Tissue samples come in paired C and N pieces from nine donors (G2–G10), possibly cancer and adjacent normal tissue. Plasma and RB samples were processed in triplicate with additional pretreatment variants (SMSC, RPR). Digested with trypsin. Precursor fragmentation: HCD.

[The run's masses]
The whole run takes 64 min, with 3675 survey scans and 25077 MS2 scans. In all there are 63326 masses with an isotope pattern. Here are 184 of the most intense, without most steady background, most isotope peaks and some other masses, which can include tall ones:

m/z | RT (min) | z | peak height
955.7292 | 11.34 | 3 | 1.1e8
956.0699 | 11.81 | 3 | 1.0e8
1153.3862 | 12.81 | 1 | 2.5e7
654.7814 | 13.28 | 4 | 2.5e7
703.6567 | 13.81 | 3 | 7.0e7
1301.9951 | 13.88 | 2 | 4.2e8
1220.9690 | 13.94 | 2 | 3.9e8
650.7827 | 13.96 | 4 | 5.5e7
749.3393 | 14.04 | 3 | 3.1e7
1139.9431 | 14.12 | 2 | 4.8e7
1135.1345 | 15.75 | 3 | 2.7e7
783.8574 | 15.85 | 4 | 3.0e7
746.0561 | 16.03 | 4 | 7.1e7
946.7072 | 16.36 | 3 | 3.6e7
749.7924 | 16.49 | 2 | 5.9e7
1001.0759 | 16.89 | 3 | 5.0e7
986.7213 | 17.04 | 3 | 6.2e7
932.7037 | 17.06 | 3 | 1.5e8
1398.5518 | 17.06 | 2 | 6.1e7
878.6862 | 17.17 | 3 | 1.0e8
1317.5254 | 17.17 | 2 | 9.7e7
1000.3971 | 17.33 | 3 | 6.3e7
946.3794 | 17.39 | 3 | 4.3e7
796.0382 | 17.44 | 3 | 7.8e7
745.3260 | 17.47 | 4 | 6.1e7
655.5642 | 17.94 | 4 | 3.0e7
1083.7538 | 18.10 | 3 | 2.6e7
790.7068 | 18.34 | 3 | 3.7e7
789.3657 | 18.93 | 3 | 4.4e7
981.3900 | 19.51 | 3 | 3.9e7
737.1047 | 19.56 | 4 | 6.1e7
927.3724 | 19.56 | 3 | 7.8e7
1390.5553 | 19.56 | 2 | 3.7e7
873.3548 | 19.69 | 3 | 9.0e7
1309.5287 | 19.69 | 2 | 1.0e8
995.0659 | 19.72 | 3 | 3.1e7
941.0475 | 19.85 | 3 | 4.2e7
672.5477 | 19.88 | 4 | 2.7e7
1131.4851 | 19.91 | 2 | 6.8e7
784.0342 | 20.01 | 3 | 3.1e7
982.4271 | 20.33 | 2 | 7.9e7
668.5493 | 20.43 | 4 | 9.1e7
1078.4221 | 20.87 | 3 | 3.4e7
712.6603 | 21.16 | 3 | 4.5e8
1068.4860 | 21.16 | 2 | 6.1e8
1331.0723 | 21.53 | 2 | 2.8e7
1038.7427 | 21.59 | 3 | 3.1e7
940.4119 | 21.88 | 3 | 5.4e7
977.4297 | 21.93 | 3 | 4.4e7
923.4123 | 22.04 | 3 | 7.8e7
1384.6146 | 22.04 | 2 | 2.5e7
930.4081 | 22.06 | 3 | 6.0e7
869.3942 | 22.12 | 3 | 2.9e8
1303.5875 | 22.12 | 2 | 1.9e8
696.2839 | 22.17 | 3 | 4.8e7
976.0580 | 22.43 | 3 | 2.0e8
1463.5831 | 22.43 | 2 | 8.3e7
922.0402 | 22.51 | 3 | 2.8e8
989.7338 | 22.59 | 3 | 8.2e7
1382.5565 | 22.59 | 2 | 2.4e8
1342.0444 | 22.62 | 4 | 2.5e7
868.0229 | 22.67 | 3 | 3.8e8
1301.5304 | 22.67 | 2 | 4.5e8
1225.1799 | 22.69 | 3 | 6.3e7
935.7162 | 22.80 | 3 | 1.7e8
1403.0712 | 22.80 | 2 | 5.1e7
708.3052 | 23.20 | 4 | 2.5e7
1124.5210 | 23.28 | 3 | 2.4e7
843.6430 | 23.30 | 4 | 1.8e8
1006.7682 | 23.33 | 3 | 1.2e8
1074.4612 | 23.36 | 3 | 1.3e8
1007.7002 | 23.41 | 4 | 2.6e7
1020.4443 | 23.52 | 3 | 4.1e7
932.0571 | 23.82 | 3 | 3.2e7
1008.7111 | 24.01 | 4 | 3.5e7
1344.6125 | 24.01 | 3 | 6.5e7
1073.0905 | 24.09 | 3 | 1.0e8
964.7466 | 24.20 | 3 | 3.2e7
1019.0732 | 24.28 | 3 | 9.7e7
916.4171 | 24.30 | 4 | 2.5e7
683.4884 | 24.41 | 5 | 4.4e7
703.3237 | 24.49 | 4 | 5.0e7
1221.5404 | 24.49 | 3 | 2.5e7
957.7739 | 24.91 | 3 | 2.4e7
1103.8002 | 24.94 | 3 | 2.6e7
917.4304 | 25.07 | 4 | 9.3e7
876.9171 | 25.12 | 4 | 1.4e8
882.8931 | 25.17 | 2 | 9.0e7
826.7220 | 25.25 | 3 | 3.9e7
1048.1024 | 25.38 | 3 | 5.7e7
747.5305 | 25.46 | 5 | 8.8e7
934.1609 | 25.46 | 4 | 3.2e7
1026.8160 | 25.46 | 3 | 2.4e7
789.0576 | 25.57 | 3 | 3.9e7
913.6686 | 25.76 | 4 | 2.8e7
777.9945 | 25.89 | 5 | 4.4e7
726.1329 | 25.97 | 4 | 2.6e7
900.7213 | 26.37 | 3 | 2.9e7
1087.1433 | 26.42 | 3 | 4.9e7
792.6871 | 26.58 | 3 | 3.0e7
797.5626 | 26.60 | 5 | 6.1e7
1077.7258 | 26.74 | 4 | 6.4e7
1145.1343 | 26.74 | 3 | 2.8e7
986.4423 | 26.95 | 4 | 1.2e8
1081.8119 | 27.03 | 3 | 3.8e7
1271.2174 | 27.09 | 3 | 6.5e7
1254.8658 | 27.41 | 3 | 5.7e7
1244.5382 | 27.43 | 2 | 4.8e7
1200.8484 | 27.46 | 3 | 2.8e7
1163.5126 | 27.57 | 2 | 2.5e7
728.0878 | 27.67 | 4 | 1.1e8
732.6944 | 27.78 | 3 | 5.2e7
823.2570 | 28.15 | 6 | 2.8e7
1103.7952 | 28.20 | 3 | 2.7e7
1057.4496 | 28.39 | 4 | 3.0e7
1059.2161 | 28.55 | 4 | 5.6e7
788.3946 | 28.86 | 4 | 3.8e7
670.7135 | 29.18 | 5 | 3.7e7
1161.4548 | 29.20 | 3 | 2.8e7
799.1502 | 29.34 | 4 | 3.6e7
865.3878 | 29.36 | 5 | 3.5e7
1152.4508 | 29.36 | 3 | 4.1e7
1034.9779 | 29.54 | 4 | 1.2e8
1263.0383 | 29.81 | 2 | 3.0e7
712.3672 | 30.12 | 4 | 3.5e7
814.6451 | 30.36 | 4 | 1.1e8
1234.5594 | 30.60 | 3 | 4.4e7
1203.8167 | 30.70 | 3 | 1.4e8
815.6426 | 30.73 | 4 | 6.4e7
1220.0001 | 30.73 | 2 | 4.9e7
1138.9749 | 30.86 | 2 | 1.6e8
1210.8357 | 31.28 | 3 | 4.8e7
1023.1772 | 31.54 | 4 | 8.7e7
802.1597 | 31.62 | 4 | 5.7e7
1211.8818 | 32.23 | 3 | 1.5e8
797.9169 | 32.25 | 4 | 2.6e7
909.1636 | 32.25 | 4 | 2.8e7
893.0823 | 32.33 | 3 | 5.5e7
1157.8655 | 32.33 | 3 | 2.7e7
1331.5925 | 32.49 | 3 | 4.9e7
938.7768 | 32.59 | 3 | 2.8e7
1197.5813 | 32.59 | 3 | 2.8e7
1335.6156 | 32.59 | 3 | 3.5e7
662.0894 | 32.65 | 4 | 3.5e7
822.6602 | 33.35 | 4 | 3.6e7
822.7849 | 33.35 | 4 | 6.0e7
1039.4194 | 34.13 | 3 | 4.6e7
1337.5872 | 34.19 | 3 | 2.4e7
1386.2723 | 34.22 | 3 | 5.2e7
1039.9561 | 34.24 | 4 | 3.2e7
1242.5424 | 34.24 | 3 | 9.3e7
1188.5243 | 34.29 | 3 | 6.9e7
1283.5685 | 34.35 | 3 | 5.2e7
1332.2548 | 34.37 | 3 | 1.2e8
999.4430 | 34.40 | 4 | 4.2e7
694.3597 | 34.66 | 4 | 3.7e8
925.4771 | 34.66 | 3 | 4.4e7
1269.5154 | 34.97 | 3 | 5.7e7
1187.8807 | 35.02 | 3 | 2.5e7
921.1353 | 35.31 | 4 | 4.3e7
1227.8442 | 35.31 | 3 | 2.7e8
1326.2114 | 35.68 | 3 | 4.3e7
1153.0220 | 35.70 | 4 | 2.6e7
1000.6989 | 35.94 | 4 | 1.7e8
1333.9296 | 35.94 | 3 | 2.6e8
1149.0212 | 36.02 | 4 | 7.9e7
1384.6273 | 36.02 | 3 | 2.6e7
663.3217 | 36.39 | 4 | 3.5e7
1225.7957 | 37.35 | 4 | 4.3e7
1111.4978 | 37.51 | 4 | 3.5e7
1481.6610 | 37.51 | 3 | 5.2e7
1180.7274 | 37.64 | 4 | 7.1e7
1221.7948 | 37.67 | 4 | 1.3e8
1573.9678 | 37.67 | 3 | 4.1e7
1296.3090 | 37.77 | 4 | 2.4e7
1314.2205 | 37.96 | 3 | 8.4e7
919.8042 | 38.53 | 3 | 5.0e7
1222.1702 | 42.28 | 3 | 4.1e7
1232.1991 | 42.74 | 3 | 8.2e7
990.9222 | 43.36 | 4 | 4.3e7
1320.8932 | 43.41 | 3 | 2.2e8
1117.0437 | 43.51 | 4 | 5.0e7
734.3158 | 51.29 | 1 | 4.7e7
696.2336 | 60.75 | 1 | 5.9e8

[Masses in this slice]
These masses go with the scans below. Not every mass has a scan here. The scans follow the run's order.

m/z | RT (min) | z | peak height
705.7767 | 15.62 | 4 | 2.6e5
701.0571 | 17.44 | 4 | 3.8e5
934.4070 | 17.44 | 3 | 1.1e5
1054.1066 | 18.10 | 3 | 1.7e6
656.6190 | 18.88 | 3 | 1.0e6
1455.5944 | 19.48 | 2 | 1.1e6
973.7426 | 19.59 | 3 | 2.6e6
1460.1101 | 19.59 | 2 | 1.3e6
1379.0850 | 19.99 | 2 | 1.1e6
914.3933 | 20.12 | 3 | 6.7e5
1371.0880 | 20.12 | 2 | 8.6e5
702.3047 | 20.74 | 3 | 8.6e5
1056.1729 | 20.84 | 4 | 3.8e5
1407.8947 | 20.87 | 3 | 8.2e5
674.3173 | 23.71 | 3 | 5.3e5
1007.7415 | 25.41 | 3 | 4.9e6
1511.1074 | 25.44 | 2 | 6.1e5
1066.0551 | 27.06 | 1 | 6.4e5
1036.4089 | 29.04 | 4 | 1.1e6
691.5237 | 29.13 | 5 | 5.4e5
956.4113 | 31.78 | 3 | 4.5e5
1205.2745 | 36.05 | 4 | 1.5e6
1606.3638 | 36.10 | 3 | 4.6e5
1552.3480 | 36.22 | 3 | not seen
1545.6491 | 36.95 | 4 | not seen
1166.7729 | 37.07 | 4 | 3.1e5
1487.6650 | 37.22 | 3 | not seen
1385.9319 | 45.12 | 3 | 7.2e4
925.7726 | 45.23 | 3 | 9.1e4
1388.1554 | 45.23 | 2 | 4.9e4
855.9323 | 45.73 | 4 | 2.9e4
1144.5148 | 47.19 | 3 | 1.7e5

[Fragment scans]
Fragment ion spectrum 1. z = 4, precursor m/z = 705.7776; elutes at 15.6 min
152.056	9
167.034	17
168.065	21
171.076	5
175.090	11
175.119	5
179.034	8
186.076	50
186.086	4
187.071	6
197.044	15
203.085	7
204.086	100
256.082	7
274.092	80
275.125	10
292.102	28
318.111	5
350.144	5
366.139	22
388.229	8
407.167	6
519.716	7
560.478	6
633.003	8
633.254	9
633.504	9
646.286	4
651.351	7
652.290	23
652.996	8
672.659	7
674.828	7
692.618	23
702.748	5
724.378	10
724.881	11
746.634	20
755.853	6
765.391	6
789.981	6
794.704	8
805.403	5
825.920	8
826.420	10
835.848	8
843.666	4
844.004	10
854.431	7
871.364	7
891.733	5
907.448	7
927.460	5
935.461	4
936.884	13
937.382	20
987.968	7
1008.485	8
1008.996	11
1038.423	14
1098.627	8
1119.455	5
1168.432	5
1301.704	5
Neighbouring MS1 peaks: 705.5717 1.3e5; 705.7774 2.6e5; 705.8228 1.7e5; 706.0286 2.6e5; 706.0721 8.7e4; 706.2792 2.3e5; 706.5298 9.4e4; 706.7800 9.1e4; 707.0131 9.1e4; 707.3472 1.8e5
Fragment matches: -
Likeliest peptide: no confident match

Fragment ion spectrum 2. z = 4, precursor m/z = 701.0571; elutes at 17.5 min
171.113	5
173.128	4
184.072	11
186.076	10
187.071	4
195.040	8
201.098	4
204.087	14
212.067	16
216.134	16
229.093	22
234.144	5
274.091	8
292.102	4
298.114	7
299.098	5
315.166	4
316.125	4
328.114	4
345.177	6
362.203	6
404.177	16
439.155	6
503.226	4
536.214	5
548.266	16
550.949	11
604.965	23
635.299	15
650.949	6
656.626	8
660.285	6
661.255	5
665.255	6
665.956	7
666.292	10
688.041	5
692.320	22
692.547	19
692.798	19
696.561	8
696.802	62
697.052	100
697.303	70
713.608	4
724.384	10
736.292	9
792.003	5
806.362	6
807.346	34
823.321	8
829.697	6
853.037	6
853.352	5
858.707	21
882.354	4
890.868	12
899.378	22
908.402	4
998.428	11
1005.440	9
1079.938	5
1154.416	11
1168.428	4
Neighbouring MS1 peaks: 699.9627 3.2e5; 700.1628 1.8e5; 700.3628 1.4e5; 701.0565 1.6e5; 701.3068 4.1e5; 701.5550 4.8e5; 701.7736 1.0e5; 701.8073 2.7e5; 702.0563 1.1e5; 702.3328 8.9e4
Fragment matches: [(234.144, "y2 +SK"), (362.203, "y3 +Q"), (548.266, "y5 +GE"), (635.299, "y6 +S"), (692.320, "y7 +G"), (806.362, "y8 +N"), (229.093, "b2 +NN"), (316.125, "b3 +S"), (899.378, "b17++"), (998.428, "b19++ +PT"), (665.956, "b19+++"), (216.134, "y2-H2O"), (345.177, "y3-NH3"), (212.067, "b2-NH3"), (298.114, "b3-H2O"), (299.098, "b3-NH3"), (890.868, "b17-NH3++"), (201.098, "a2"), (696.561, "p-H2O++++"), (696.802, "p-NH3++++"), (315.166, "internal NSL"), (328.114, "internal PDD"), (439.155, "internal HEGD"), (666.292, "b19+++ 13C"), (697.052, "p-NH3++++ 13C"), (697.303, "p-NH3++++ 13C2")]
Likeliest peptide: NNSLSKPDDSTEAHEGDPTNGSGEQSK 0.90

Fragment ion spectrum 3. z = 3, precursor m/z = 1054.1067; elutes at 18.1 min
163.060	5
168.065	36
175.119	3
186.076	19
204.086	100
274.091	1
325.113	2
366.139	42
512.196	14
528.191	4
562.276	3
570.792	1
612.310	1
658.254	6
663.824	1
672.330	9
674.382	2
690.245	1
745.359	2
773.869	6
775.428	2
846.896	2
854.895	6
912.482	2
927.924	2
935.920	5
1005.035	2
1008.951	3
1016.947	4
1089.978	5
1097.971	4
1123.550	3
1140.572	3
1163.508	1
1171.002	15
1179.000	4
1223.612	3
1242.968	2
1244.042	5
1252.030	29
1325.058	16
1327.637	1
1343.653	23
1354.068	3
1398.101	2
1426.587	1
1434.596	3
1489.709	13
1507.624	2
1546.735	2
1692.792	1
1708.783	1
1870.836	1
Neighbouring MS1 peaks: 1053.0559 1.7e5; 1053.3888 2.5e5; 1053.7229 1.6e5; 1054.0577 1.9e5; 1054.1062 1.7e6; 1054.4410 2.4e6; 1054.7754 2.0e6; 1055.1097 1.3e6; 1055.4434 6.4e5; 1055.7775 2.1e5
Fragment matches: [(175.119, "y1 +R"), (674.382, "y6"), (775.428, "y7 +T"), (912.482, "y8 +H"), (168.065, "oxonium HexNAc-2H2O"), (186.076, "oxonium HexNAc-H2O"), (204.086, "oxonium HexNAc"), (366.139, "oxonium HexHexNAc"), (512.196, "oxonium HexHexNAcFuc"), (528.191, "oxonium Hex2HexNAc"), (570.792, "Y0++"), (672.330, "Y1++"), (745.359, "Y1+Fuc++"), (773.869, "Y2++"), (846.896, "Y2+Fuc++"), (854.895, "Y3++"), (935.920, "Y4++"), (1016.947, "Y5++"), (1140.572, "Y0"), (1343.653, "Y1"), (1489.709, "Y1+Fuc"), (1546.735, "Y2"), (1692.792, "Y2+Fuc"), (1708.783, "Y3"), (1870.836, "Y4")]
Likeliest peptide: NNHTASILDR with an N-glycan of about 2020 Da, composition not settled 0.90

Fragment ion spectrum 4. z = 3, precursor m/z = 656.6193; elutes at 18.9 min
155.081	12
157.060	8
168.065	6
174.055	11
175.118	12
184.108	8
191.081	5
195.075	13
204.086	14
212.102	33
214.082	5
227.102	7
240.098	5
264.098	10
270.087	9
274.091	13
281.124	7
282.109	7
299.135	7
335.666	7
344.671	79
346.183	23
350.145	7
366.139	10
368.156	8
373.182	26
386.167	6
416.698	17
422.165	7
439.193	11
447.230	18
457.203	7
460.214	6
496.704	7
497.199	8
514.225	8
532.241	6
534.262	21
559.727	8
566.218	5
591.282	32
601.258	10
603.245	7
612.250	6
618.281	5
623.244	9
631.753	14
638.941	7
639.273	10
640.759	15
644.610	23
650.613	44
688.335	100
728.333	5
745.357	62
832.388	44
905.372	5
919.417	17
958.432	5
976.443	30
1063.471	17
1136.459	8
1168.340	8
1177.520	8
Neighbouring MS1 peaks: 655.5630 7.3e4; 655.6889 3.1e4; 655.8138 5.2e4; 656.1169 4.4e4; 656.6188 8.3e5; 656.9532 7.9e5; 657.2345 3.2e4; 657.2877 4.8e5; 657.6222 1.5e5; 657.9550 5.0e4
Fragment matches: [(175.118, "y1 +R"), (346.183, "y3 +GN"), (447.230, "y4 +T"), (534.262, "y5 +S"), (591.282, "y6 +G"), (688.335, "y7 +P"), (344.671, "y7++"), (745.357, "y8 +G"), (373.182, "y8++"), (832.388, "y9 +S"), (416.698, "y9++"), (919.417, "y10 +S"), (460.214, "y10++"), (976.443, "y11 +G"), (1063.471, "y12 +S"), (532.241, "y12++"), (1177.520, "y13 +N"), (212.102, "b2 +NP"), (299.135, "b3 +S"), (386.167, "b4 +S"), (457.203, "b5 +A"), (514.225, "b6 +G"), (601.258, "b7 +S"), (905.372, "b9 +W[Trp->Kynurenin]N"), (1136.459, "b12 +SGS"), (335.666, "y7-H2O++"), (728.333, "y8-NH3"), (958.432, "y11-H2O"), (195.075, "b2-NH3"), (281.124, "b3-H2O"), (282.109, "b3-NH3"), (368.156, "b4-H2O"), (439.193, "b5-H2O"), (497.199, "b6-NH3"), (184.108, "a2"), (650.613, "p-H2O+++"), (155.081, "internal GP")]
Likeliest peptide: NPSSAGSW[Trp->Kynurenin]NSGSSGPGSTGNR 0.90

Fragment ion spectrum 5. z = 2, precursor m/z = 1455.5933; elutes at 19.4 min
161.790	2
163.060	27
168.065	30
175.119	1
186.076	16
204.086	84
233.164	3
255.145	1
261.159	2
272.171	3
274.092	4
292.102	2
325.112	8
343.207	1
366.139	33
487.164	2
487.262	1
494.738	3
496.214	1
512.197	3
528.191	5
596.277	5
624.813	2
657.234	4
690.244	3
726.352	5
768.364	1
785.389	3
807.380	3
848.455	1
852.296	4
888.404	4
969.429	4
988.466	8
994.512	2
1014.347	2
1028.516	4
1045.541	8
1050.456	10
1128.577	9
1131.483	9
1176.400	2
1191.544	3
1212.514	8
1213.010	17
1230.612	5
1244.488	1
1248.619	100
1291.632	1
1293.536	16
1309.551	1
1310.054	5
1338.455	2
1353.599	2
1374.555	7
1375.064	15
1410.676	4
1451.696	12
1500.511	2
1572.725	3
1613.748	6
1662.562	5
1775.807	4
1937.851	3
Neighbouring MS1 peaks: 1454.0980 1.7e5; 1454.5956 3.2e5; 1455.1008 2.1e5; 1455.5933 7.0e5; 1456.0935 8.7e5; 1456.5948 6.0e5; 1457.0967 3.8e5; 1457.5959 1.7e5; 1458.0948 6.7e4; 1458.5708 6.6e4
Fragment matches: [(175.119, "y1 +R"), (272.171, "y2 +P"), (343.207, "y3 +A"), (487.262, "y5 +GS"), (785.389, "y8 +PSN"), (261.159, "b2 +FL"), (255.145, "y2-NH3"), (768.364, "y8-NH3"), (233.164, "a2"), (168.065, "oxonium HexNAc-2H2O"), (186.076, "oxonium HexNAc-H2O"), (204.086, "oxonium HexNAc"), (366.139, "oxonium HexHexNAc"), (528.191, "oxonium Hex2HexNAc"), (624.813, "Y1++"), (726.352, "Y2++"), (807.380, "Y3++"), (888.404, "Y4++"), (969.429, "Y5++"), (1045.541, "Y0"), (1248.619, "Y1"), (1451.696, "Y2"), (1613.748, "Y3"), (1775.807, "Y4"), (1937.851, "Y5")]
Likeliest peptide: FLPSNGSAPR with an N-glycan of about 1865 Da, composition not settled 0.90

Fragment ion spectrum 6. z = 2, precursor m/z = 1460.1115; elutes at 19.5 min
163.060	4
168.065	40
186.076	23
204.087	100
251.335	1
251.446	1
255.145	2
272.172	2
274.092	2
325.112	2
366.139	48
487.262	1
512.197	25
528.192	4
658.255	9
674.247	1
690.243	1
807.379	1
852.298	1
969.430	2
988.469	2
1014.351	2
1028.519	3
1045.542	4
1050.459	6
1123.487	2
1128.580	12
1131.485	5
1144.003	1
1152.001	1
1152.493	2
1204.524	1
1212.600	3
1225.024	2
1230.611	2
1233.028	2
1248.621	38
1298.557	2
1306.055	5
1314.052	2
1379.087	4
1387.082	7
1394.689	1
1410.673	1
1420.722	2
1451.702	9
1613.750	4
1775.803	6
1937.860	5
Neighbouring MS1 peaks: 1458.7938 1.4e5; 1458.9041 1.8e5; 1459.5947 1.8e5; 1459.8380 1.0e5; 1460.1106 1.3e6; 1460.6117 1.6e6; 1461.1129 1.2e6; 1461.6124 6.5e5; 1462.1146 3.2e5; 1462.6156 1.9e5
Fragment matches: [(272.172, "y2 +PR"), (487.262, "y5 +GSA"), (255.145, "y2-NH3"), (168.065, "oxonium HexNAc-2H2O"), (186.076, "oxonium HexNAc-H2O"), (204.087, "oxonium HexNAc"), (366.139, "oxonium HexHexNAc"), (512.197, "oxonium HexHexNAcFuc"), (528.192, "oxonium Hex2HexNAc"), (807.379, "Y3++"), (969.430, "Y5++"), (1045.542, "Y0"), (1248.621, "Y1"), (1394.689, "Y1+Fuc"), (1451.702, "Y2"), (1613.750, "Y3"), (1775.803, "Y4"), (1937.860, "Y5")]
Likeliest peptide: FLPSNGSAPR with an N-glycan of about 1874 Da, composition not settled 0.90

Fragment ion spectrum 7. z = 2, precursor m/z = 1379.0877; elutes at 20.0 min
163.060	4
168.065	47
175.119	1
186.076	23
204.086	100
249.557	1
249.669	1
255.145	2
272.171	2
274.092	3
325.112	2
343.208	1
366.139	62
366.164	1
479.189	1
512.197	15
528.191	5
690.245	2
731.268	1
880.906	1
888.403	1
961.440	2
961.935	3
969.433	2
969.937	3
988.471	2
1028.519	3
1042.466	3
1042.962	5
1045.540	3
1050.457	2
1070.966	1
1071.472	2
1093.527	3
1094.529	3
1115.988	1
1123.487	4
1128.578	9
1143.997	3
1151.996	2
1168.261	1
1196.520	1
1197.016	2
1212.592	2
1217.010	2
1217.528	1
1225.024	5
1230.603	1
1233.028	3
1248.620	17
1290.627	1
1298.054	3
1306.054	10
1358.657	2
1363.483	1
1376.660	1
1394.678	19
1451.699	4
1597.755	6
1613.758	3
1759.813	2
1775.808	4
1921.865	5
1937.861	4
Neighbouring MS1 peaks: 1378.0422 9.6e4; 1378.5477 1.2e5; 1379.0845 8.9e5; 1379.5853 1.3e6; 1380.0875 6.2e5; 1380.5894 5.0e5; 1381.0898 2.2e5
Fragment matches: [(175.119, "y1 +R"), (272.171, "y2 +P"), (343.208, "y3 +A"), (255.145, "y2-NH3"), (168.065, "oxonium HexNAc-2H2O"), (186.076, "oxonium HexNAc-H2O"), (204.086, "oxonium HexNAc"), (366.139, "oxonium HexHexNAc"), (512.197, "oxonium HexHexNAcFuc"), (528.191, "oxonium Hex2HexNAc"), (888.403, "Y4++"), (969.433, "Y5++"), (1045.540, "Y0"), (1248.620, "Y1"), (1394.678, "Y1+Fuc"), (1451.699, "Y2"), (1597.755, "Y2+Fuc"), (1613.758, "Y3"), (1775.808, "Y4"), (1937.861, "Y5"), (969.937, "Y5++ 13C")]
Likeliest peptide: FLPSNGSAPR plus an N-glycan near 1712 Da; its composition is open 0.90

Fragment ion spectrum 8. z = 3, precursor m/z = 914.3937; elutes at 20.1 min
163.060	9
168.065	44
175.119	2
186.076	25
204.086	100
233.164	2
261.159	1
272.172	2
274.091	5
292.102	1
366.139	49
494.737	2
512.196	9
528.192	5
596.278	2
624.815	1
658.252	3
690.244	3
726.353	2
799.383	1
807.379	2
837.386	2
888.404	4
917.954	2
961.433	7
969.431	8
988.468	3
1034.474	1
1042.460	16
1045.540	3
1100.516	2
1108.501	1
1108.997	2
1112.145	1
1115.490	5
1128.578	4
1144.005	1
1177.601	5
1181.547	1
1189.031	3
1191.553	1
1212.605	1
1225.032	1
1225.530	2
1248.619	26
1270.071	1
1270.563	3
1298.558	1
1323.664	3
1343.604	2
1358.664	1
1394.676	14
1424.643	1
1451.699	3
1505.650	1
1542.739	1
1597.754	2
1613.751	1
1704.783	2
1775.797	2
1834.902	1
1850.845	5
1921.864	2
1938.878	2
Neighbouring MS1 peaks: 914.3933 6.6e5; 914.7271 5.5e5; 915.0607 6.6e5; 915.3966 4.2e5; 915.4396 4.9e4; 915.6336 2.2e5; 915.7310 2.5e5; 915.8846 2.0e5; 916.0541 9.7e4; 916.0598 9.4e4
Fragment matches: [(175.119, "y1 +R"), (272.172, "y2 +P"), (261.159, "b2 +FL"), (233.164, "a2"), (168.065, "oxonium HexNAc-2H2O"), (186.076, "oxonium HexNAc-H2O"), (204.086, "oxonium HexNAc"), (274.091, "oxonium NeuAc-H2O"), (292.102, "oxonium NeuAc"), (366.139, "oxonium HexHexNAc"), (512.196, "oxonium HexHexNAcFuc"), (528.192, "oxonium Hex2HexNAc"), (624.815, "Y1++"), (726.353, "Y2++"), (799.383, "Y2+Fuc++"), (807.379, "Y3++"), (888.404, "Y4++"), (969.431, "Y5++"), (1045.540, "Y0"), (1248.619, "Y1"), (1394.676, "Y1+Fuc"), (1451.699, "Y2"), (1597.754, "Y2+Fuc"), (1613.751, "Y3"), (1775.797, "Y4")]
Likeliest peptide: FLPSN[Glycan:HexNAc3Hex4Fuc1NeuAc1]GSAPR as its M+1 isotope 0.90

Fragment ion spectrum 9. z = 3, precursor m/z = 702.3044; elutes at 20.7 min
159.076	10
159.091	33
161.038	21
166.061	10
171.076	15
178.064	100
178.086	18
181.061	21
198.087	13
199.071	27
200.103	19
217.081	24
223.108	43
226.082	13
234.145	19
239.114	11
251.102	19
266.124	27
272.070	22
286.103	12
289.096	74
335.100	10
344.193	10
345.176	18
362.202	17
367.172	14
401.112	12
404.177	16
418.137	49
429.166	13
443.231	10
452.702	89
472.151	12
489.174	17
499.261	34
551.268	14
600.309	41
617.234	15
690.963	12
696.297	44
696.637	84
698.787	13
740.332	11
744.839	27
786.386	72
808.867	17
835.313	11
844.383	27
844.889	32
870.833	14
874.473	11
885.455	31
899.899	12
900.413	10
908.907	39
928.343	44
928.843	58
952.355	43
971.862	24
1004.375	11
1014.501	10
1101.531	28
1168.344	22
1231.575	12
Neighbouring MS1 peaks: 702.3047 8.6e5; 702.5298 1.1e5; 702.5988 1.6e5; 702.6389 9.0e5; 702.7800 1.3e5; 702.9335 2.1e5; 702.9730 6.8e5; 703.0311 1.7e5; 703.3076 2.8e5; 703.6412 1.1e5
Fragment matches: [(234.145, "y2 +SK"), (362.202, "y3 +Q"), (499.261, "y4 +H"), (600.309, "y5 +T"), (786.386, "y6 +W"), (885.455, "y7 +V"), (443.231, "y7++"), (1014.501, "y8 +E"), (1101.531, "y9 +S"), (551.268, "y9++"), (744.839, "y13++"), (808.867, "y14++ +Q"), (844.383, "y15++ +A"), (908.907, "y16++ +E"), (289.096, "b2 +C[Carbamidomethyl]Q"), (418.137, "b3 +E"), (489.174, "b4 +A"), (617.234, "b5 +Q"), (1004.375, "b9"), (344.193, "y3-H2O"), (345.176, "y3-NH3"), (899.899, "y16-H2O++"), (272.070, "b2-NH3"), (401.112, "b3-NH3"), (472.151, "b4-NH3"), (696.297, "p-H2O+++"), (199.071, "internal SE-H2O"), (200.103, "internal AQ"), (217.081, "internal SE"), (239.114, "internal TH"), (266.124, "internal HQ"), (367.172, "internal THQ"), (159.091, "W immonium"), (696.637, "p-H2O+++ 13C"), (844.889, "y15++ 13C")]
Likeliest peptide: C[Carbamidomethyl]QEAQNGSESEVWTHQSK 0.99

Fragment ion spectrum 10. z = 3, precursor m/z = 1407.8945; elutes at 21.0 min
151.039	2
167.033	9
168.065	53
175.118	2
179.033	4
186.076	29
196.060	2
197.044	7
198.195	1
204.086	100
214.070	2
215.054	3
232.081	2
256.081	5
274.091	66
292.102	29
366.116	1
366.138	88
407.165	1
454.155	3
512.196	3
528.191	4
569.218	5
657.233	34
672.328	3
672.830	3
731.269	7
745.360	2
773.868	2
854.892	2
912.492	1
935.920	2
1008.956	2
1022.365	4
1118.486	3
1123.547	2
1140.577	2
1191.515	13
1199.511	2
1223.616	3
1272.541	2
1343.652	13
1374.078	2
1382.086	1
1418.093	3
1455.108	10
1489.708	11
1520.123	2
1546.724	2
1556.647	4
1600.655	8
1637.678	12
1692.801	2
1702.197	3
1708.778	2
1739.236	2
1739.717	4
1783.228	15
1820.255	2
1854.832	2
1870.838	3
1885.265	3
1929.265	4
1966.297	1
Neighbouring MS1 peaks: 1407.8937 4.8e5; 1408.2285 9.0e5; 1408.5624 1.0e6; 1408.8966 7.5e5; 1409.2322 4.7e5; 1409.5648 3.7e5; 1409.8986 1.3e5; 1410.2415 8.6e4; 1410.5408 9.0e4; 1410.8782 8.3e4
Fragment matches: [(175.118, "y1 +R"), (912.492, "y8"), (168.065, "oxonium HexNAc-2H2O"), (186.076, "oxonium HexNAc-H2O"), (204.086, "oxonium HexNAc"), (274.091, "oxonium NeuAc-H2O"), (292.102, "oxonium NeuAc"), (366.138, "oxonium HexHexNAc"), (512.196, "oxonium HexHexNAcFuc"), (528.191, "oxonium Hex2HexNAc"), (657.233, "oxonium HexHexNAcNeuAc"), (672.328, "Y1++"), (745.360, "Y1+Fuc++"), (773.868, "Y2++"), (854.892, "Y3++"), (935.920, "Y4++"), (1140.577, "Y0"), (1343.652, "Y1"), (1489.708, "Y1+Fuc"), (1546.724, "Y2"), (1692.801, "Y2+Fuc"), (1708.778, "Y3"), (1870.838, "Y4"), (672.830, "Y1++ 13C")]
Likeliest peptide: NN[Glycan:HexNAc6Hex7Fuc1NeuAc2]HTASILDR 0.90

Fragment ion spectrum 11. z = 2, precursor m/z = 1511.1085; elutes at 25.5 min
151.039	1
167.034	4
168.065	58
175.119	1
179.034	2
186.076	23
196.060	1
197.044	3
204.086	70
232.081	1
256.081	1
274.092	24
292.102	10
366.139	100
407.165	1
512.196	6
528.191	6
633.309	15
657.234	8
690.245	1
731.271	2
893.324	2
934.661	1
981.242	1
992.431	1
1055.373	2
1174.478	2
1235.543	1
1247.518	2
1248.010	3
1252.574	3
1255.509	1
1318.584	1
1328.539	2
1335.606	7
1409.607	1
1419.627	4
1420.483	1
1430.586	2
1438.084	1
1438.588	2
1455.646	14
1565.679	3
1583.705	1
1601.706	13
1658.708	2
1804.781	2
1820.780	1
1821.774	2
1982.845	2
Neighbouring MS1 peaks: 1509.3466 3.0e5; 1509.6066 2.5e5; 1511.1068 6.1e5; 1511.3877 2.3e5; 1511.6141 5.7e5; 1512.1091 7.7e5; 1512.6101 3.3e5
Fragment matches: [(175.119, "y1 +R"), (633.309, "y5"), (168.065, "oxonium HexNAc-2H2O"), (186.076, "oxonium HexNAc-H2O"), (204.086, "oxonium HexNAc"), (366.139, "oxonium HexHexNAc"), (512.196, "oxonium HexHexNAcFuc"), (528.191, "oxonium Hex2HexNAc"), (1252.574, "Y0"), (1455.646, "Y1"), (1601.706, "Y1+Fuc"), (1658.708, "Y2"), (1804.781, "Y2+Fuc"), (1820.780, "Y3"), (1982.845, "Y4"), (1821.774, "Y3 13C")]
Likeliest peptide: NFTAADWGQSR plus an N-glycan near 1769 Da; its composition is open 0.90

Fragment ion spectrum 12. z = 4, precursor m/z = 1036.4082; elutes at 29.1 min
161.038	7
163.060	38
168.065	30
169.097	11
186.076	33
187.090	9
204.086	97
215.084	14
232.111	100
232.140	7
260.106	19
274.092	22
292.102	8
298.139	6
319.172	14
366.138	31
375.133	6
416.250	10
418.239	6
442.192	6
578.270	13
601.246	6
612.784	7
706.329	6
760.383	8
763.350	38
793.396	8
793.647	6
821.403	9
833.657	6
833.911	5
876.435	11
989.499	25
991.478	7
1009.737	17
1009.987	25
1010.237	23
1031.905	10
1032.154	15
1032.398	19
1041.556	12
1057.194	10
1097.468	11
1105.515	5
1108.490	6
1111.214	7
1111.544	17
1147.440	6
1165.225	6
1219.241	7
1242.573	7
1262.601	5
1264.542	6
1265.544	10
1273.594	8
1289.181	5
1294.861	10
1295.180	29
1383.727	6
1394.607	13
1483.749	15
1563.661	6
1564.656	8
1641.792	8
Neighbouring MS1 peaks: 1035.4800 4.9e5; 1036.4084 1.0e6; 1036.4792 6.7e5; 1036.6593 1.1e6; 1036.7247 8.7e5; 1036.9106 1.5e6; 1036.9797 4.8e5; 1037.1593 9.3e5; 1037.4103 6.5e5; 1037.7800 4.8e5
Fragment matches: [(232.140, "y2 +GR"), (319.172, "y3 +S"), (418.239, "y4 +V"), (578.270, "y5 +C[Carbamidomethyl]"), (706.329, "y6 +Q"), (763.350, "y7 +G"), (876.435, "y8 +L"), (1105.515, "y10 +NN[Deamidated]"), (1265.544, "y11 +C[Carbamidomethyl]"), (1564.656, "y14 +PSD"), (1147.440, "y20++"), (1295.180, "y34+++"), (260.106, "b2 +C[Carbamidomethyl]V"), (375.133, "b3 +D"), (232.111, "a2"), (1031.905, "p-H2O++++"), (1032.154, "p-NH3++++"), (1032.398, "p-NH3++++ 13C")]
Likeliest peptide: C[Carbamidomethyl]VDGQC[Carbamidomethyl]IC[Carbamidomethyl]HEGFTGLDC[Carbamidomethyl]GQHSC[Carbamidomethyl]PSDC[Carbamidomethyl]NN[Deamidated]LGQC[Carbamidomethyl]VSGR 0.65; or C[Carbamidomethyl]VDGQC[Carbamidomethyl]IC[Carbamidomethyl]HEGFTGLDC[Carbamidomethyl]GQHSC[Carbamidomethyl]PSDC[Carbamidomethyl]N[Deamidated]NLGQC[Carbamidomethyl]VSGR 0.15
These differ only in where the modification sits.

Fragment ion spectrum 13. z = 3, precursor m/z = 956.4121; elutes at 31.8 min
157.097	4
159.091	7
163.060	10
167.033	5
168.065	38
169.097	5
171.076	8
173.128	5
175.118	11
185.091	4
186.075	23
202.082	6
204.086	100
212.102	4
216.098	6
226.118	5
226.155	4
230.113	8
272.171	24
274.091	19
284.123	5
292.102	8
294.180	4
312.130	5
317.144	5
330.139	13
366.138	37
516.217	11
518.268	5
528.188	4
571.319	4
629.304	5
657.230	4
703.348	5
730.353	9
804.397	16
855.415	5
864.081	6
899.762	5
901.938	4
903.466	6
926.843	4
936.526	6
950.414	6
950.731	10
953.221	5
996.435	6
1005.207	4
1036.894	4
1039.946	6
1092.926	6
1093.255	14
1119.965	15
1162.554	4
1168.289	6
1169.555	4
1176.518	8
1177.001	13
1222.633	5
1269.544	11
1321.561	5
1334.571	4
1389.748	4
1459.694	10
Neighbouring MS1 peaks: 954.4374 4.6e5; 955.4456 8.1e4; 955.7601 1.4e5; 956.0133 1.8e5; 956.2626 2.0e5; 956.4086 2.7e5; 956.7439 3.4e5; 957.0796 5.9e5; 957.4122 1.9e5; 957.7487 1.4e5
Fragment matches: [(294.180, "y2 +FK"), (518.268, "y4 +SH"), (703.348, "y6 +GQ"), (804.397, "y7 +T"), (903.466, "y8 +V"), (1459.694, "y13"), (730.353, "y13++"), (996.435, "y17++"), (1039.946, "y18++ +S"), (1119.965, "y19++ +C[Carbamidomethyl]"), (1176.518, "y20++ +I"), (1269.544, "y21++ +W"), (202.082, "b2 +NS"), (330.139, "b3 +Q"), (516.217, "b4 +W"), (629.304, "b5 +I"), (312.130, "b3-H2O"), (950.414, "p-H2O+++"), (950.731, "p-NH3+++"), (284.123, "internal PGE"), (159.091, "W immonium")]
Likeliest peptide: NSQWIC[Carbamidomethyl]SNEEC[Carbamidomethyl]PGEC[Carbamidomethyl]LVTGQSHFK 0.99

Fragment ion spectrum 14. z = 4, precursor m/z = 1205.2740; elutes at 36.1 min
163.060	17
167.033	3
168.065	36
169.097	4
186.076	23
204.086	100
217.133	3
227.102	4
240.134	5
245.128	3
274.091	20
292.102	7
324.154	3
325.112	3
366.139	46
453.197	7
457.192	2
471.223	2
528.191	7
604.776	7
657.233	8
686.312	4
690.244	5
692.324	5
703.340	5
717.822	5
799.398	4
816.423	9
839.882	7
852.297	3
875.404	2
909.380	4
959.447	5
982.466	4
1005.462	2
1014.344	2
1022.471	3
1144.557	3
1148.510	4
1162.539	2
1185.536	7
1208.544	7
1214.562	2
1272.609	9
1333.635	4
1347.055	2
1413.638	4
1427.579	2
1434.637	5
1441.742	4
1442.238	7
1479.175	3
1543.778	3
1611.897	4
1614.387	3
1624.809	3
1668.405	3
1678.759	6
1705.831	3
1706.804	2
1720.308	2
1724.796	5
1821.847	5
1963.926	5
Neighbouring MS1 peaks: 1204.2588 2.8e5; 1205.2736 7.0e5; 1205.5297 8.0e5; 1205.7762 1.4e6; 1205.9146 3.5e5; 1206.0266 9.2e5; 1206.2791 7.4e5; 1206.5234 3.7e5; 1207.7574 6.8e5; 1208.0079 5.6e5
Fragment matches: -
Likeliest peptide: none found

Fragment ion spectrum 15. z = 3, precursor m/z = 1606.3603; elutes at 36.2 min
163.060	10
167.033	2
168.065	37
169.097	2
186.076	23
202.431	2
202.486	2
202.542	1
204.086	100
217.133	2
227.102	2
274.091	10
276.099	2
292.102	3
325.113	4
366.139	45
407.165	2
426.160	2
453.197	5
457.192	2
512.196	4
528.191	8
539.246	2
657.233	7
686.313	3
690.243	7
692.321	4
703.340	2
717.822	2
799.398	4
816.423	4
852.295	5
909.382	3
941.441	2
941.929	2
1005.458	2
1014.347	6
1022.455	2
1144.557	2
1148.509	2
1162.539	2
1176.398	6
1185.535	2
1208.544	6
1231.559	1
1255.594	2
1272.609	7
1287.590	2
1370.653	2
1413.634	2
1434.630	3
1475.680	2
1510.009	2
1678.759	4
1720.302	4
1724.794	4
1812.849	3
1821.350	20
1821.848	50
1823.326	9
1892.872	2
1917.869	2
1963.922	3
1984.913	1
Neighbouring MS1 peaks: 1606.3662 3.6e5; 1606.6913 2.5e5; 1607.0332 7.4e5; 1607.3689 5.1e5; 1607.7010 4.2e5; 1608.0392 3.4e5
Fragment matches: -
Likeliest peptide: unidentified

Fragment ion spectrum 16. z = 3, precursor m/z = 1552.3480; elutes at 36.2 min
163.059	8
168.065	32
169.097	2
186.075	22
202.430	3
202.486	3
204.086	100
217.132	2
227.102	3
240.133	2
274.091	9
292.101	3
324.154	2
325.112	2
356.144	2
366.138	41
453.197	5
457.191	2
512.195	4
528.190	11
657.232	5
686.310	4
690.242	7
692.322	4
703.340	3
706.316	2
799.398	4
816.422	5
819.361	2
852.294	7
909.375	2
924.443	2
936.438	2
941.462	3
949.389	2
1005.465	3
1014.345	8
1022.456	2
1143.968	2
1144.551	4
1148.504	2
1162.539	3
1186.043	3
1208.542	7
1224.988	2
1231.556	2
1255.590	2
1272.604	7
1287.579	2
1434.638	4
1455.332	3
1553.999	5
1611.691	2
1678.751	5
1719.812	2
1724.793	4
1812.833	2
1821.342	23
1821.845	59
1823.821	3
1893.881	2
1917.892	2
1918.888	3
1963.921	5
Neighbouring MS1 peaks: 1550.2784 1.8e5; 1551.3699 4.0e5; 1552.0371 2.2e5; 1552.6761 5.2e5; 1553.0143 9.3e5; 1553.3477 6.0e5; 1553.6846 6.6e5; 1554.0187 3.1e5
Fragment matches: [(1005.465, "y10"), (1231.556, "y12 +PE"), (703.340, "b7"), (816.422, "b8 +L"), (1272.604, "b12"), (1724.793, "b16"), (1821.845, "b17 +P"), (1963.921, "b19 +AA"), (941.462, "y10-CH4SO"), (686.310, "b7-NH3"), (799.398, "b8-NH3"), (168.065, "oxonium HexNAc-2H2O"), (186.075, "oxonium HexNAc-H2O"), (204.086, "oxonium HexNAc"), (366.138, "oxonium HexHexNAc"), (528.190, "oxonium Hex2HexNAc"), (1719.812, "Y0++"), (1821.342, "Y1++"), (169.097, "internal PA"), (227.102, "internal EP"), (240.133, "internal PAA"), (324.154, "internal EPP"), (356.144, "internal EEP"), (453.197, "internal EEPP"), (457.191, "internal PTEE")]
Likeliest peptide: FLDNGGVLPTEEPPEEPAAPFPEPPANSTM[Oxidation]GSK plus an N-glycan near 1216 Da; its composition is open 0.90

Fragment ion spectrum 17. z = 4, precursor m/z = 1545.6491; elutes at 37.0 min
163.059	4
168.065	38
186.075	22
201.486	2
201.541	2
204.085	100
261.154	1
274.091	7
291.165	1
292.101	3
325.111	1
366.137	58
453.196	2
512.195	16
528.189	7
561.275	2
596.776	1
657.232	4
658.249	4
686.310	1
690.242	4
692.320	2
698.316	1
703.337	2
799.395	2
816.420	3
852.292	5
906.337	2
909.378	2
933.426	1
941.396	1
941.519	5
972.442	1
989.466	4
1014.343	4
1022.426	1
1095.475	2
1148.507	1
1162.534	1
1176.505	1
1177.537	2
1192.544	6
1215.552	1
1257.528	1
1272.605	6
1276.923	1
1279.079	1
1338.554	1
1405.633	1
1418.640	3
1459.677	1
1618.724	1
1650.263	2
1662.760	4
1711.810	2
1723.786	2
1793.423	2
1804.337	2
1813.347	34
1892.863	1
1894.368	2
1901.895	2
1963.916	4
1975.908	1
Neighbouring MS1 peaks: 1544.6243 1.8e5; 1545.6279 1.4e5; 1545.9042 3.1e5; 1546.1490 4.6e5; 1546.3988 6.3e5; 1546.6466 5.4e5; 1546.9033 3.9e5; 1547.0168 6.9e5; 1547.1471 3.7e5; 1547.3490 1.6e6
Fragment matches: [(291.165, "y3 +GSK"), (989.466, "y10"), (1215.552, "y12 +PE"), (1459.677, "y14 +PF"), (703.337, "b7"), (816.420, "b8 +L"), (1272.605, "b12"), (1892.863, "b18"), (1963.916, "b19 +A"), (972.442, "y10-NH3"), (686.310, "b7-NH3"), (799.395, "b8-NH3"), (168.065, "oxonium HexNAc-2H2O"), (186.075, "oxonium HexNAc-H2O"), (204.085, "oxonium HexNAc"), (274.091, "oxonium NeuAc-H2O"), (292.101, "oxonium NeuAc"), (366.137, "oxonium HexHexNAc"), (512.195, "oxonium HexHexNAcFuc"), (528.189, "oxonium Hex2HexNAc"), (657.232, "oxonium HexHexNAcNeuAc"), (1276.923, "Y2+++"), (1711.810, "Y0++"), (1813.347, "Y1++"), (453.196, "internal EEPP")]
Likeliest peptide: FLDNGGVLPTEEPPEEPAAPFPEPPAN[Glycan:HexNAc6Hex5Fuc1NeuAc2]STMGSK 0.90

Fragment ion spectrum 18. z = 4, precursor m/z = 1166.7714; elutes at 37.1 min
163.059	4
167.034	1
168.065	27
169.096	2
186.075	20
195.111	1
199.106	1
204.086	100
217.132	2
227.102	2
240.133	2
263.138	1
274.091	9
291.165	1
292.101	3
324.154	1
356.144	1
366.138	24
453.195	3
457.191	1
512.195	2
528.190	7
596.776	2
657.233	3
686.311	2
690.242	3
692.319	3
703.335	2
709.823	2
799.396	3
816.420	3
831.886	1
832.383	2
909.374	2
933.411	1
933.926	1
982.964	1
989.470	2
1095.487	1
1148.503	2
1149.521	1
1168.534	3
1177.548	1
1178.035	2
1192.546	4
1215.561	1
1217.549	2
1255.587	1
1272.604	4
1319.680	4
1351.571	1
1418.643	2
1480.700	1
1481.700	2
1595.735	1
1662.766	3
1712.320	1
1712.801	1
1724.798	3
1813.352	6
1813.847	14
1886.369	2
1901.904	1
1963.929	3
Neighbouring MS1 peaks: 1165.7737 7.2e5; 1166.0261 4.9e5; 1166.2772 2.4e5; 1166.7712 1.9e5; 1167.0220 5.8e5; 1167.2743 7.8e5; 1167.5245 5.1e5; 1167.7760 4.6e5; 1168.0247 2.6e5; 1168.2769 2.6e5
Fragment matches: [(291.165, "y3 +GSK"), (989.470, "y10"), (1215.561, "y12 +PE"), (1255.587, "y24++"), (703.335, "b7"), (816.420, "b8 +L"), (1272.604, "b12"), (1595.735, "b15 +PPE"), (1724.798, "b16 +E"), (1963.929, "b19 +PAA"), (686.311, "b7-NH3"), (799.396, "b8-NH3"), (168.065, "oxonium HexNAc-2H2O"), (186.075, "oxonium HexNAc-H2O"), (204.086, "oxonium HexNAc"), (366.138, "oxonium HexHexNAc"), (512.195, "oxonium HexHexNAcFuc"), (528.190, "oxonium Hex2HexNAc"), (1813.352, "Y1++"), (1886.369, "Y1+Fuc++"), (169.096, "internal PA"), (195.111, "internal PP"), (199.106, "internal PT"), (227.102, "internal EP"), (240.133, "internal PAA"), (324.154, "internal EPP"), (356.144, "internal EEP"), (453.195, "internal EEPP"), (457.191, "internal PTEE"), (1813.847, "Y1++ 13C")]
Likeliest peptide: FLDNGGVLPTEEPPEEPAAPFPEPPANSTMGSK carrying about 1241 Da of N-glycan of unsettled composition 0.90

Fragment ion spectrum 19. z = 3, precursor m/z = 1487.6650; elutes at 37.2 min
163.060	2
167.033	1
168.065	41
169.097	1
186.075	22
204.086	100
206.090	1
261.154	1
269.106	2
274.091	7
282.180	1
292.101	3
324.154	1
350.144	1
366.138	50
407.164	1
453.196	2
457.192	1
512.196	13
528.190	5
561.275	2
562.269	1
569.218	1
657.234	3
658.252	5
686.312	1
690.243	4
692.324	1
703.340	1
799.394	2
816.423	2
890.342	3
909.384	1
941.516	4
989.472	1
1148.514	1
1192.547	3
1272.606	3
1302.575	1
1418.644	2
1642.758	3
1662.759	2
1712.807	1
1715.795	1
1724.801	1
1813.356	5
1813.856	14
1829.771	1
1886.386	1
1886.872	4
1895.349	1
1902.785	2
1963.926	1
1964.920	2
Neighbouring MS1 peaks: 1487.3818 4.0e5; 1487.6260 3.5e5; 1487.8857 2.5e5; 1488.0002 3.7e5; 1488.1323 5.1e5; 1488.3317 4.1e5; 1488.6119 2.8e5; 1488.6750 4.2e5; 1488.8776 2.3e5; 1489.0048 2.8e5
Fragment matches: -
Likeliest peptide: no reliable match

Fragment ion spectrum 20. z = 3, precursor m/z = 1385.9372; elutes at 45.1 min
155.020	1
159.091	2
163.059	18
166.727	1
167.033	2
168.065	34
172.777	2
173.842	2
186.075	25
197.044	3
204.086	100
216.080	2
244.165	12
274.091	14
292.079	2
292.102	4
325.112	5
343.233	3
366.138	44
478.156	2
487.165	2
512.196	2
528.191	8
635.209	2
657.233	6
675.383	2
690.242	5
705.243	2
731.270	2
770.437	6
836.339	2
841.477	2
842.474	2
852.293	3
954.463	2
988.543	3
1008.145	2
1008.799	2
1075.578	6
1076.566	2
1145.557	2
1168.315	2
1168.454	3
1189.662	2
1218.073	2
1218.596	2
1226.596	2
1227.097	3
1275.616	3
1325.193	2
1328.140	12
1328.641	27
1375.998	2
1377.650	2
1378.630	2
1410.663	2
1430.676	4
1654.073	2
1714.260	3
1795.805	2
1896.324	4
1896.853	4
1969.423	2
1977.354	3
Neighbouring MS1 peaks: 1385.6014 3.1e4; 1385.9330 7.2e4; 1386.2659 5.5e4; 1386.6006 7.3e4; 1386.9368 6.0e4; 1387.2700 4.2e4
Fragment matches: [(244.165, "y2 +PK"), (343.233, "y3 +V"), (770.437, "y7"), (841.477, "y8 +A"), (988.543, "y9 +F"), (1075.578, "y10 +S"), (292.079, "b2 +C[Carbamidomethyl]M"), (478.156, "b3 +W"), (836.339, "b7"), (705.243, "b6-H2O"), (168.065, "oxonium HexNAc-2H2O"), (186.075, "oxonium HexNAc-H2O"), (204.086, "oxonium HexNAc"), (366.138, "oxonium HexHexNAc"), (528.191, "oxonium Hex2HexNAc"), (1226.596, "Y0++"), (1328.140, "Y1++"), (159.091, "W immonium"), (1227.097, "Y0++ 13C"), (1328.641, "Y1++ 13C")]
Likeliest peptide: C[Carbamidomethyl]MWSSALNSLNLSFAGLEQVPK plus an N-glycan near 1703 Da; its composition is open, taking the precursor as the M+1 isotope peak 0.90

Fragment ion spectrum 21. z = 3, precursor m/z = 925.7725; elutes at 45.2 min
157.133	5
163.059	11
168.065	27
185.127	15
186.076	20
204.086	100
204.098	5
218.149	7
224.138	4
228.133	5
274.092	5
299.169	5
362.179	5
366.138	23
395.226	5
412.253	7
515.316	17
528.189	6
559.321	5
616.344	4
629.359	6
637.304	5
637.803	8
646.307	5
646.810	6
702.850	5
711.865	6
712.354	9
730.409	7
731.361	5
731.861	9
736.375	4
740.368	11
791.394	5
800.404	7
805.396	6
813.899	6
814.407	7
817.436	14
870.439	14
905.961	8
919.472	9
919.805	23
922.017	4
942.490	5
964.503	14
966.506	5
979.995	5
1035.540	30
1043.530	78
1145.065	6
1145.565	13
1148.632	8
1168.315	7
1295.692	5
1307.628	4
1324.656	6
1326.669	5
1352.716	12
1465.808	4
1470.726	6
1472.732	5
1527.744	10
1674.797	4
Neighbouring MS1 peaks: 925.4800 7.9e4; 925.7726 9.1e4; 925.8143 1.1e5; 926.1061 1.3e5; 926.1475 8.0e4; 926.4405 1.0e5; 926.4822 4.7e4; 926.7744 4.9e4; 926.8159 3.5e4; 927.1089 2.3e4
Fragment matches: [(395.226, "y3 +FTK"), (966.506, "y8"), (1324.656, "y12"), (736.375, "y13++ +F"), (800.404, "y14++ +Q"), (185.127, "b2 +IA"), (412.253, "b4 +VQ"), (559.321, "b5 +F"), (616.344, "b6 +G"), (1307.628, "y12-NH3"), (791.394, "y14-H2O++"), (1470.726, "b14-H2O"), (157.133, "a2"), (168.065, "oxonium HexNAc-2H2O"), (186.076, "oxonium HexNAc-H2O"), (204.086, "oxonium HexNAc"), (366.138, "oxonium HexHexNAc"), (528.189, "oxonium Hex2HexNAc"), (1043.530, "Y1++"), (1145.065, "Y2++"), (228.133, "internal VQ"), (299.169, "internal AVQ"), (1145.565, "Y2++ 13C")]
Likeliest peptide: IAVQFGPGFSWIAN[Glycan:HexNAc2Hex3]FTK 0.90

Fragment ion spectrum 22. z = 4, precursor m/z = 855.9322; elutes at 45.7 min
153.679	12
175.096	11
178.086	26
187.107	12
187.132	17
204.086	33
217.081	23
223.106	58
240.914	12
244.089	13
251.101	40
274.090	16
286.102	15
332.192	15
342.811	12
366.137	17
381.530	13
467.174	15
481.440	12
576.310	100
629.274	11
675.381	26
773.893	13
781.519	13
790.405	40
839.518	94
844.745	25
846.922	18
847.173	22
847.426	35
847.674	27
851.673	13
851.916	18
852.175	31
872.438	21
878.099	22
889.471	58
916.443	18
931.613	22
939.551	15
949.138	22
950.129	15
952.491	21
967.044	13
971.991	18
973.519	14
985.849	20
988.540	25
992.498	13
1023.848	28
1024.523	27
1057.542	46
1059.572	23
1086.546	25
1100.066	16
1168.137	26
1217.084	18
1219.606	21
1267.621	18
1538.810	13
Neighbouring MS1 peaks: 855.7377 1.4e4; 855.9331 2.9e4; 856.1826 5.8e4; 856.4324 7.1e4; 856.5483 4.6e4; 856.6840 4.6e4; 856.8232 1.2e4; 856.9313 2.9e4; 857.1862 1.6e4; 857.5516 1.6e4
Fragment matches: [(332.192, "y4"), (576.310, "y6 +PF"), (675.381, "y7 +V"), (790.405, "y8 +D"), (889.471, "y9 +V"), (988.540, "y10 +V"), (1059.572, "y11 +A"), (1219.606, "y12 +C[Carbamidomethyl]"), (971.991, "y18++"), (952.491, "y27+++"), (1023.848, "y29+++ +DV"), (1057.542, "y30+++ +T"), (1086.546, "y31+++ +S"), (251.101, "b2 +YS"), (467.174, "b4 +TD"), (1217.084, "b22++"), (844.745, "b23+++ +V"), (949.138, "b26+++ +VDV"), (872.438, "y9-NH3"), (223.106, "a2"), (851.673, "p-NH3++++"), (187.107, "internal VS"), (217.081, "internal TD")]
Likeliest peptide: YSTDVSVDEVKALASLMTYKC[Carbamidomethyl]AVVDVPFGGAK 0.90

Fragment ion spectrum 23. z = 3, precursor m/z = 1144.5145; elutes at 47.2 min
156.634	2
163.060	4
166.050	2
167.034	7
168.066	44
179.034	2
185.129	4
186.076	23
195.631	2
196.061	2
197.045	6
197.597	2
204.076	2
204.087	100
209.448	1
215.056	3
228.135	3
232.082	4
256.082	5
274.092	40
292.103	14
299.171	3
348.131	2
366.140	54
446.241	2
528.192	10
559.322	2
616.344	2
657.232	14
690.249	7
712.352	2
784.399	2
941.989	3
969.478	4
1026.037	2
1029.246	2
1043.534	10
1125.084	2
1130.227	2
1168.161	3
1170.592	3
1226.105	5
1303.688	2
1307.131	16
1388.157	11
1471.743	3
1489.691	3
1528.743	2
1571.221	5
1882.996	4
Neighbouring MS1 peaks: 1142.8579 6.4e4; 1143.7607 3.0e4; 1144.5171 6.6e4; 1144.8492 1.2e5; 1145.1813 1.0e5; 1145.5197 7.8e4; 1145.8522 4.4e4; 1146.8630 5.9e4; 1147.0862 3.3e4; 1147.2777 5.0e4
Fragment matches: [(1170.592, "y10"), (1471.743, "y13 +FGP"), (185.129, "b2 +IA"), (559.322, "b5 +VQF"), (616.344, "b6 +G"), (1303.688, "b12"), (168.066, "oxonium HexNAc-2H2O"), (186.076, "oxonium HexNAc-H2O"), (204.087, "oxonium HexNAc"), (274.092, "oxonium NeuAc-H2O"), (292.103, "oxonium NeuAc"), (366.140, "oxonium HexHexNAc"), (528.192, "oxonium Hex2HexNAc"), (657.232, "oxonium HexHexNAcNeuAc"), (941.989, "Y0++"), (1043.534, "Y1++"), (1226.105, "Y3++"), (1307.131, "Y4++"), (1388.157, "Y5++"), (1882.996, "Y0"), (228.135, "internal VQ"), (299.171, "internal AVQ"), (446.241, "internal AVQF")]
Likeliest peptide: IAVQFGPGFSWIAN[Glycan:HexNAc3Hex4NeuAc1]FTK 0.90

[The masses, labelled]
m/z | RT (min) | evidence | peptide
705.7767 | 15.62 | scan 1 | no label
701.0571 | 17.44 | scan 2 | NNSLSKPDDSTEAHEGDPTNGSGEQSK
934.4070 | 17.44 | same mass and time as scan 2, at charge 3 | NNSLSKPDDSTEAHEGDPTNGSGEQSK
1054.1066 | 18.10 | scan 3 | NNHTASILDR plus an N-glycan near 2020 Da; its composition is open
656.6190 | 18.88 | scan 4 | NPSSAGSW[Trp->Kynurenin]NSGSSGPGSTGNR
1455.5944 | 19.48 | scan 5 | FLPSNGSAPR, glycosylated (about 1865 Da of glycan, composition uncertain)
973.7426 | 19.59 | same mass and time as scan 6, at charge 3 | FLPSNGSAPR plus an N-glycan near 1874 Da; its composition is open
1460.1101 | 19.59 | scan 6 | FLPSNGSAPR with an N-glycan of about 1874 Da, composition not settled
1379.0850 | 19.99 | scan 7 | FLPSNGSAPR plus an N-glycan near 1712 Da; its composition is open
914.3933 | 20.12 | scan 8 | FLPSN[Glycan:HexNAc3Hex4Fuc1NeuAc1]GSAPR as its M+1 isotope
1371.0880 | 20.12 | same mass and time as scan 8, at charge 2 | FLPSN[Glycan:HexNAc3Hex4Fuc1NeuAc1]GSAPR as its M+1 isotope
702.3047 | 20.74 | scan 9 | C[Carbamidomethyl]QEAQNGSESEVWTHQSK
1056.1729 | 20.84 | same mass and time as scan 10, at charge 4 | NN[Glycan:HexNAc6Hex7Fuc1NeuAc2]HTASILDR
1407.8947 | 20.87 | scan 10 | NN[Glycan:HexNAc6Hex7Fuc1NeuAc2]HTASILDR
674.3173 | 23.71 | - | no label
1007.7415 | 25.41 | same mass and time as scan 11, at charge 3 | NFTAADWGQSR, glycosylated (about 1769 Da of glycan, composition uncertain)
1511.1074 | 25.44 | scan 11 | NFTAADWGQSR plus an N-glycan near 1769 Da; its composition is open
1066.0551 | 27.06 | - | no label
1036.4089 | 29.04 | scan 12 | C[Carbamidomethyl]VDGQC[Carbamidomethyl]IC[Carbamidomethyl]HEGFTGLDC[Carbamidomethyl]GQHSC[Carbamidomethyl]PSDC[Carbamidomethyl]NN[Deamidated]LGQC[Carbamidomethyl]VSGR (site uncertain)
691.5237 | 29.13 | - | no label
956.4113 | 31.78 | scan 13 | NSQWIC[Carbamidomethyl]SNEEC[Carbamidomethyl]PGEC[Carbamidomethyl]LVTGQSHFK
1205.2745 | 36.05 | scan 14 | no label
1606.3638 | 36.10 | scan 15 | no label
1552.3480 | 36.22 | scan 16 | FLDNGGVLPTEEPPEEPAAPFPEPPANSTM[Oxidation]GSK, glycosylated (about 1216 Da of glycan, composition uncertain)
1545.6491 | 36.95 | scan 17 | FLDNGGVLPTEEPPEEPAAPFPEPPAN[Glycan:HexNAc6Hex5Fuc1NeuAc2]STMGSK
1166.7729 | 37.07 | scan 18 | FLDNGGVLPTEEPPEEPAAPFPEPPANSTMGSK carrying about 1241 Da of N-glycan of unsettled composition
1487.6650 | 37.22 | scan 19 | no label
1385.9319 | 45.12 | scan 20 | C[Carbamidomethyl]MWSSALNSLNLSFAGLEQVPK plus an N-glycan near 1703 Da; its composition is open, taking the precursor as the M+1 isotope peak
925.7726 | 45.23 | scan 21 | IAVQFGPGFSWIAN[Glycan:HexNAc2Hex3]FTK
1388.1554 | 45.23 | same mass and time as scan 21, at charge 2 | IAVQFGPGFSWIAN[Glycan:HexNAc2Hex3]FTK
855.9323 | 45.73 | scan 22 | YSTDVSVDEVKALASLMTYKC[Carbamidomethyl]AVVDVPFGGAK
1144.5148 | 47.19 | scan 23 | IAVQFGPGFSWIAN[Glycan:HexNAc3Hex4NeuAc1]FTK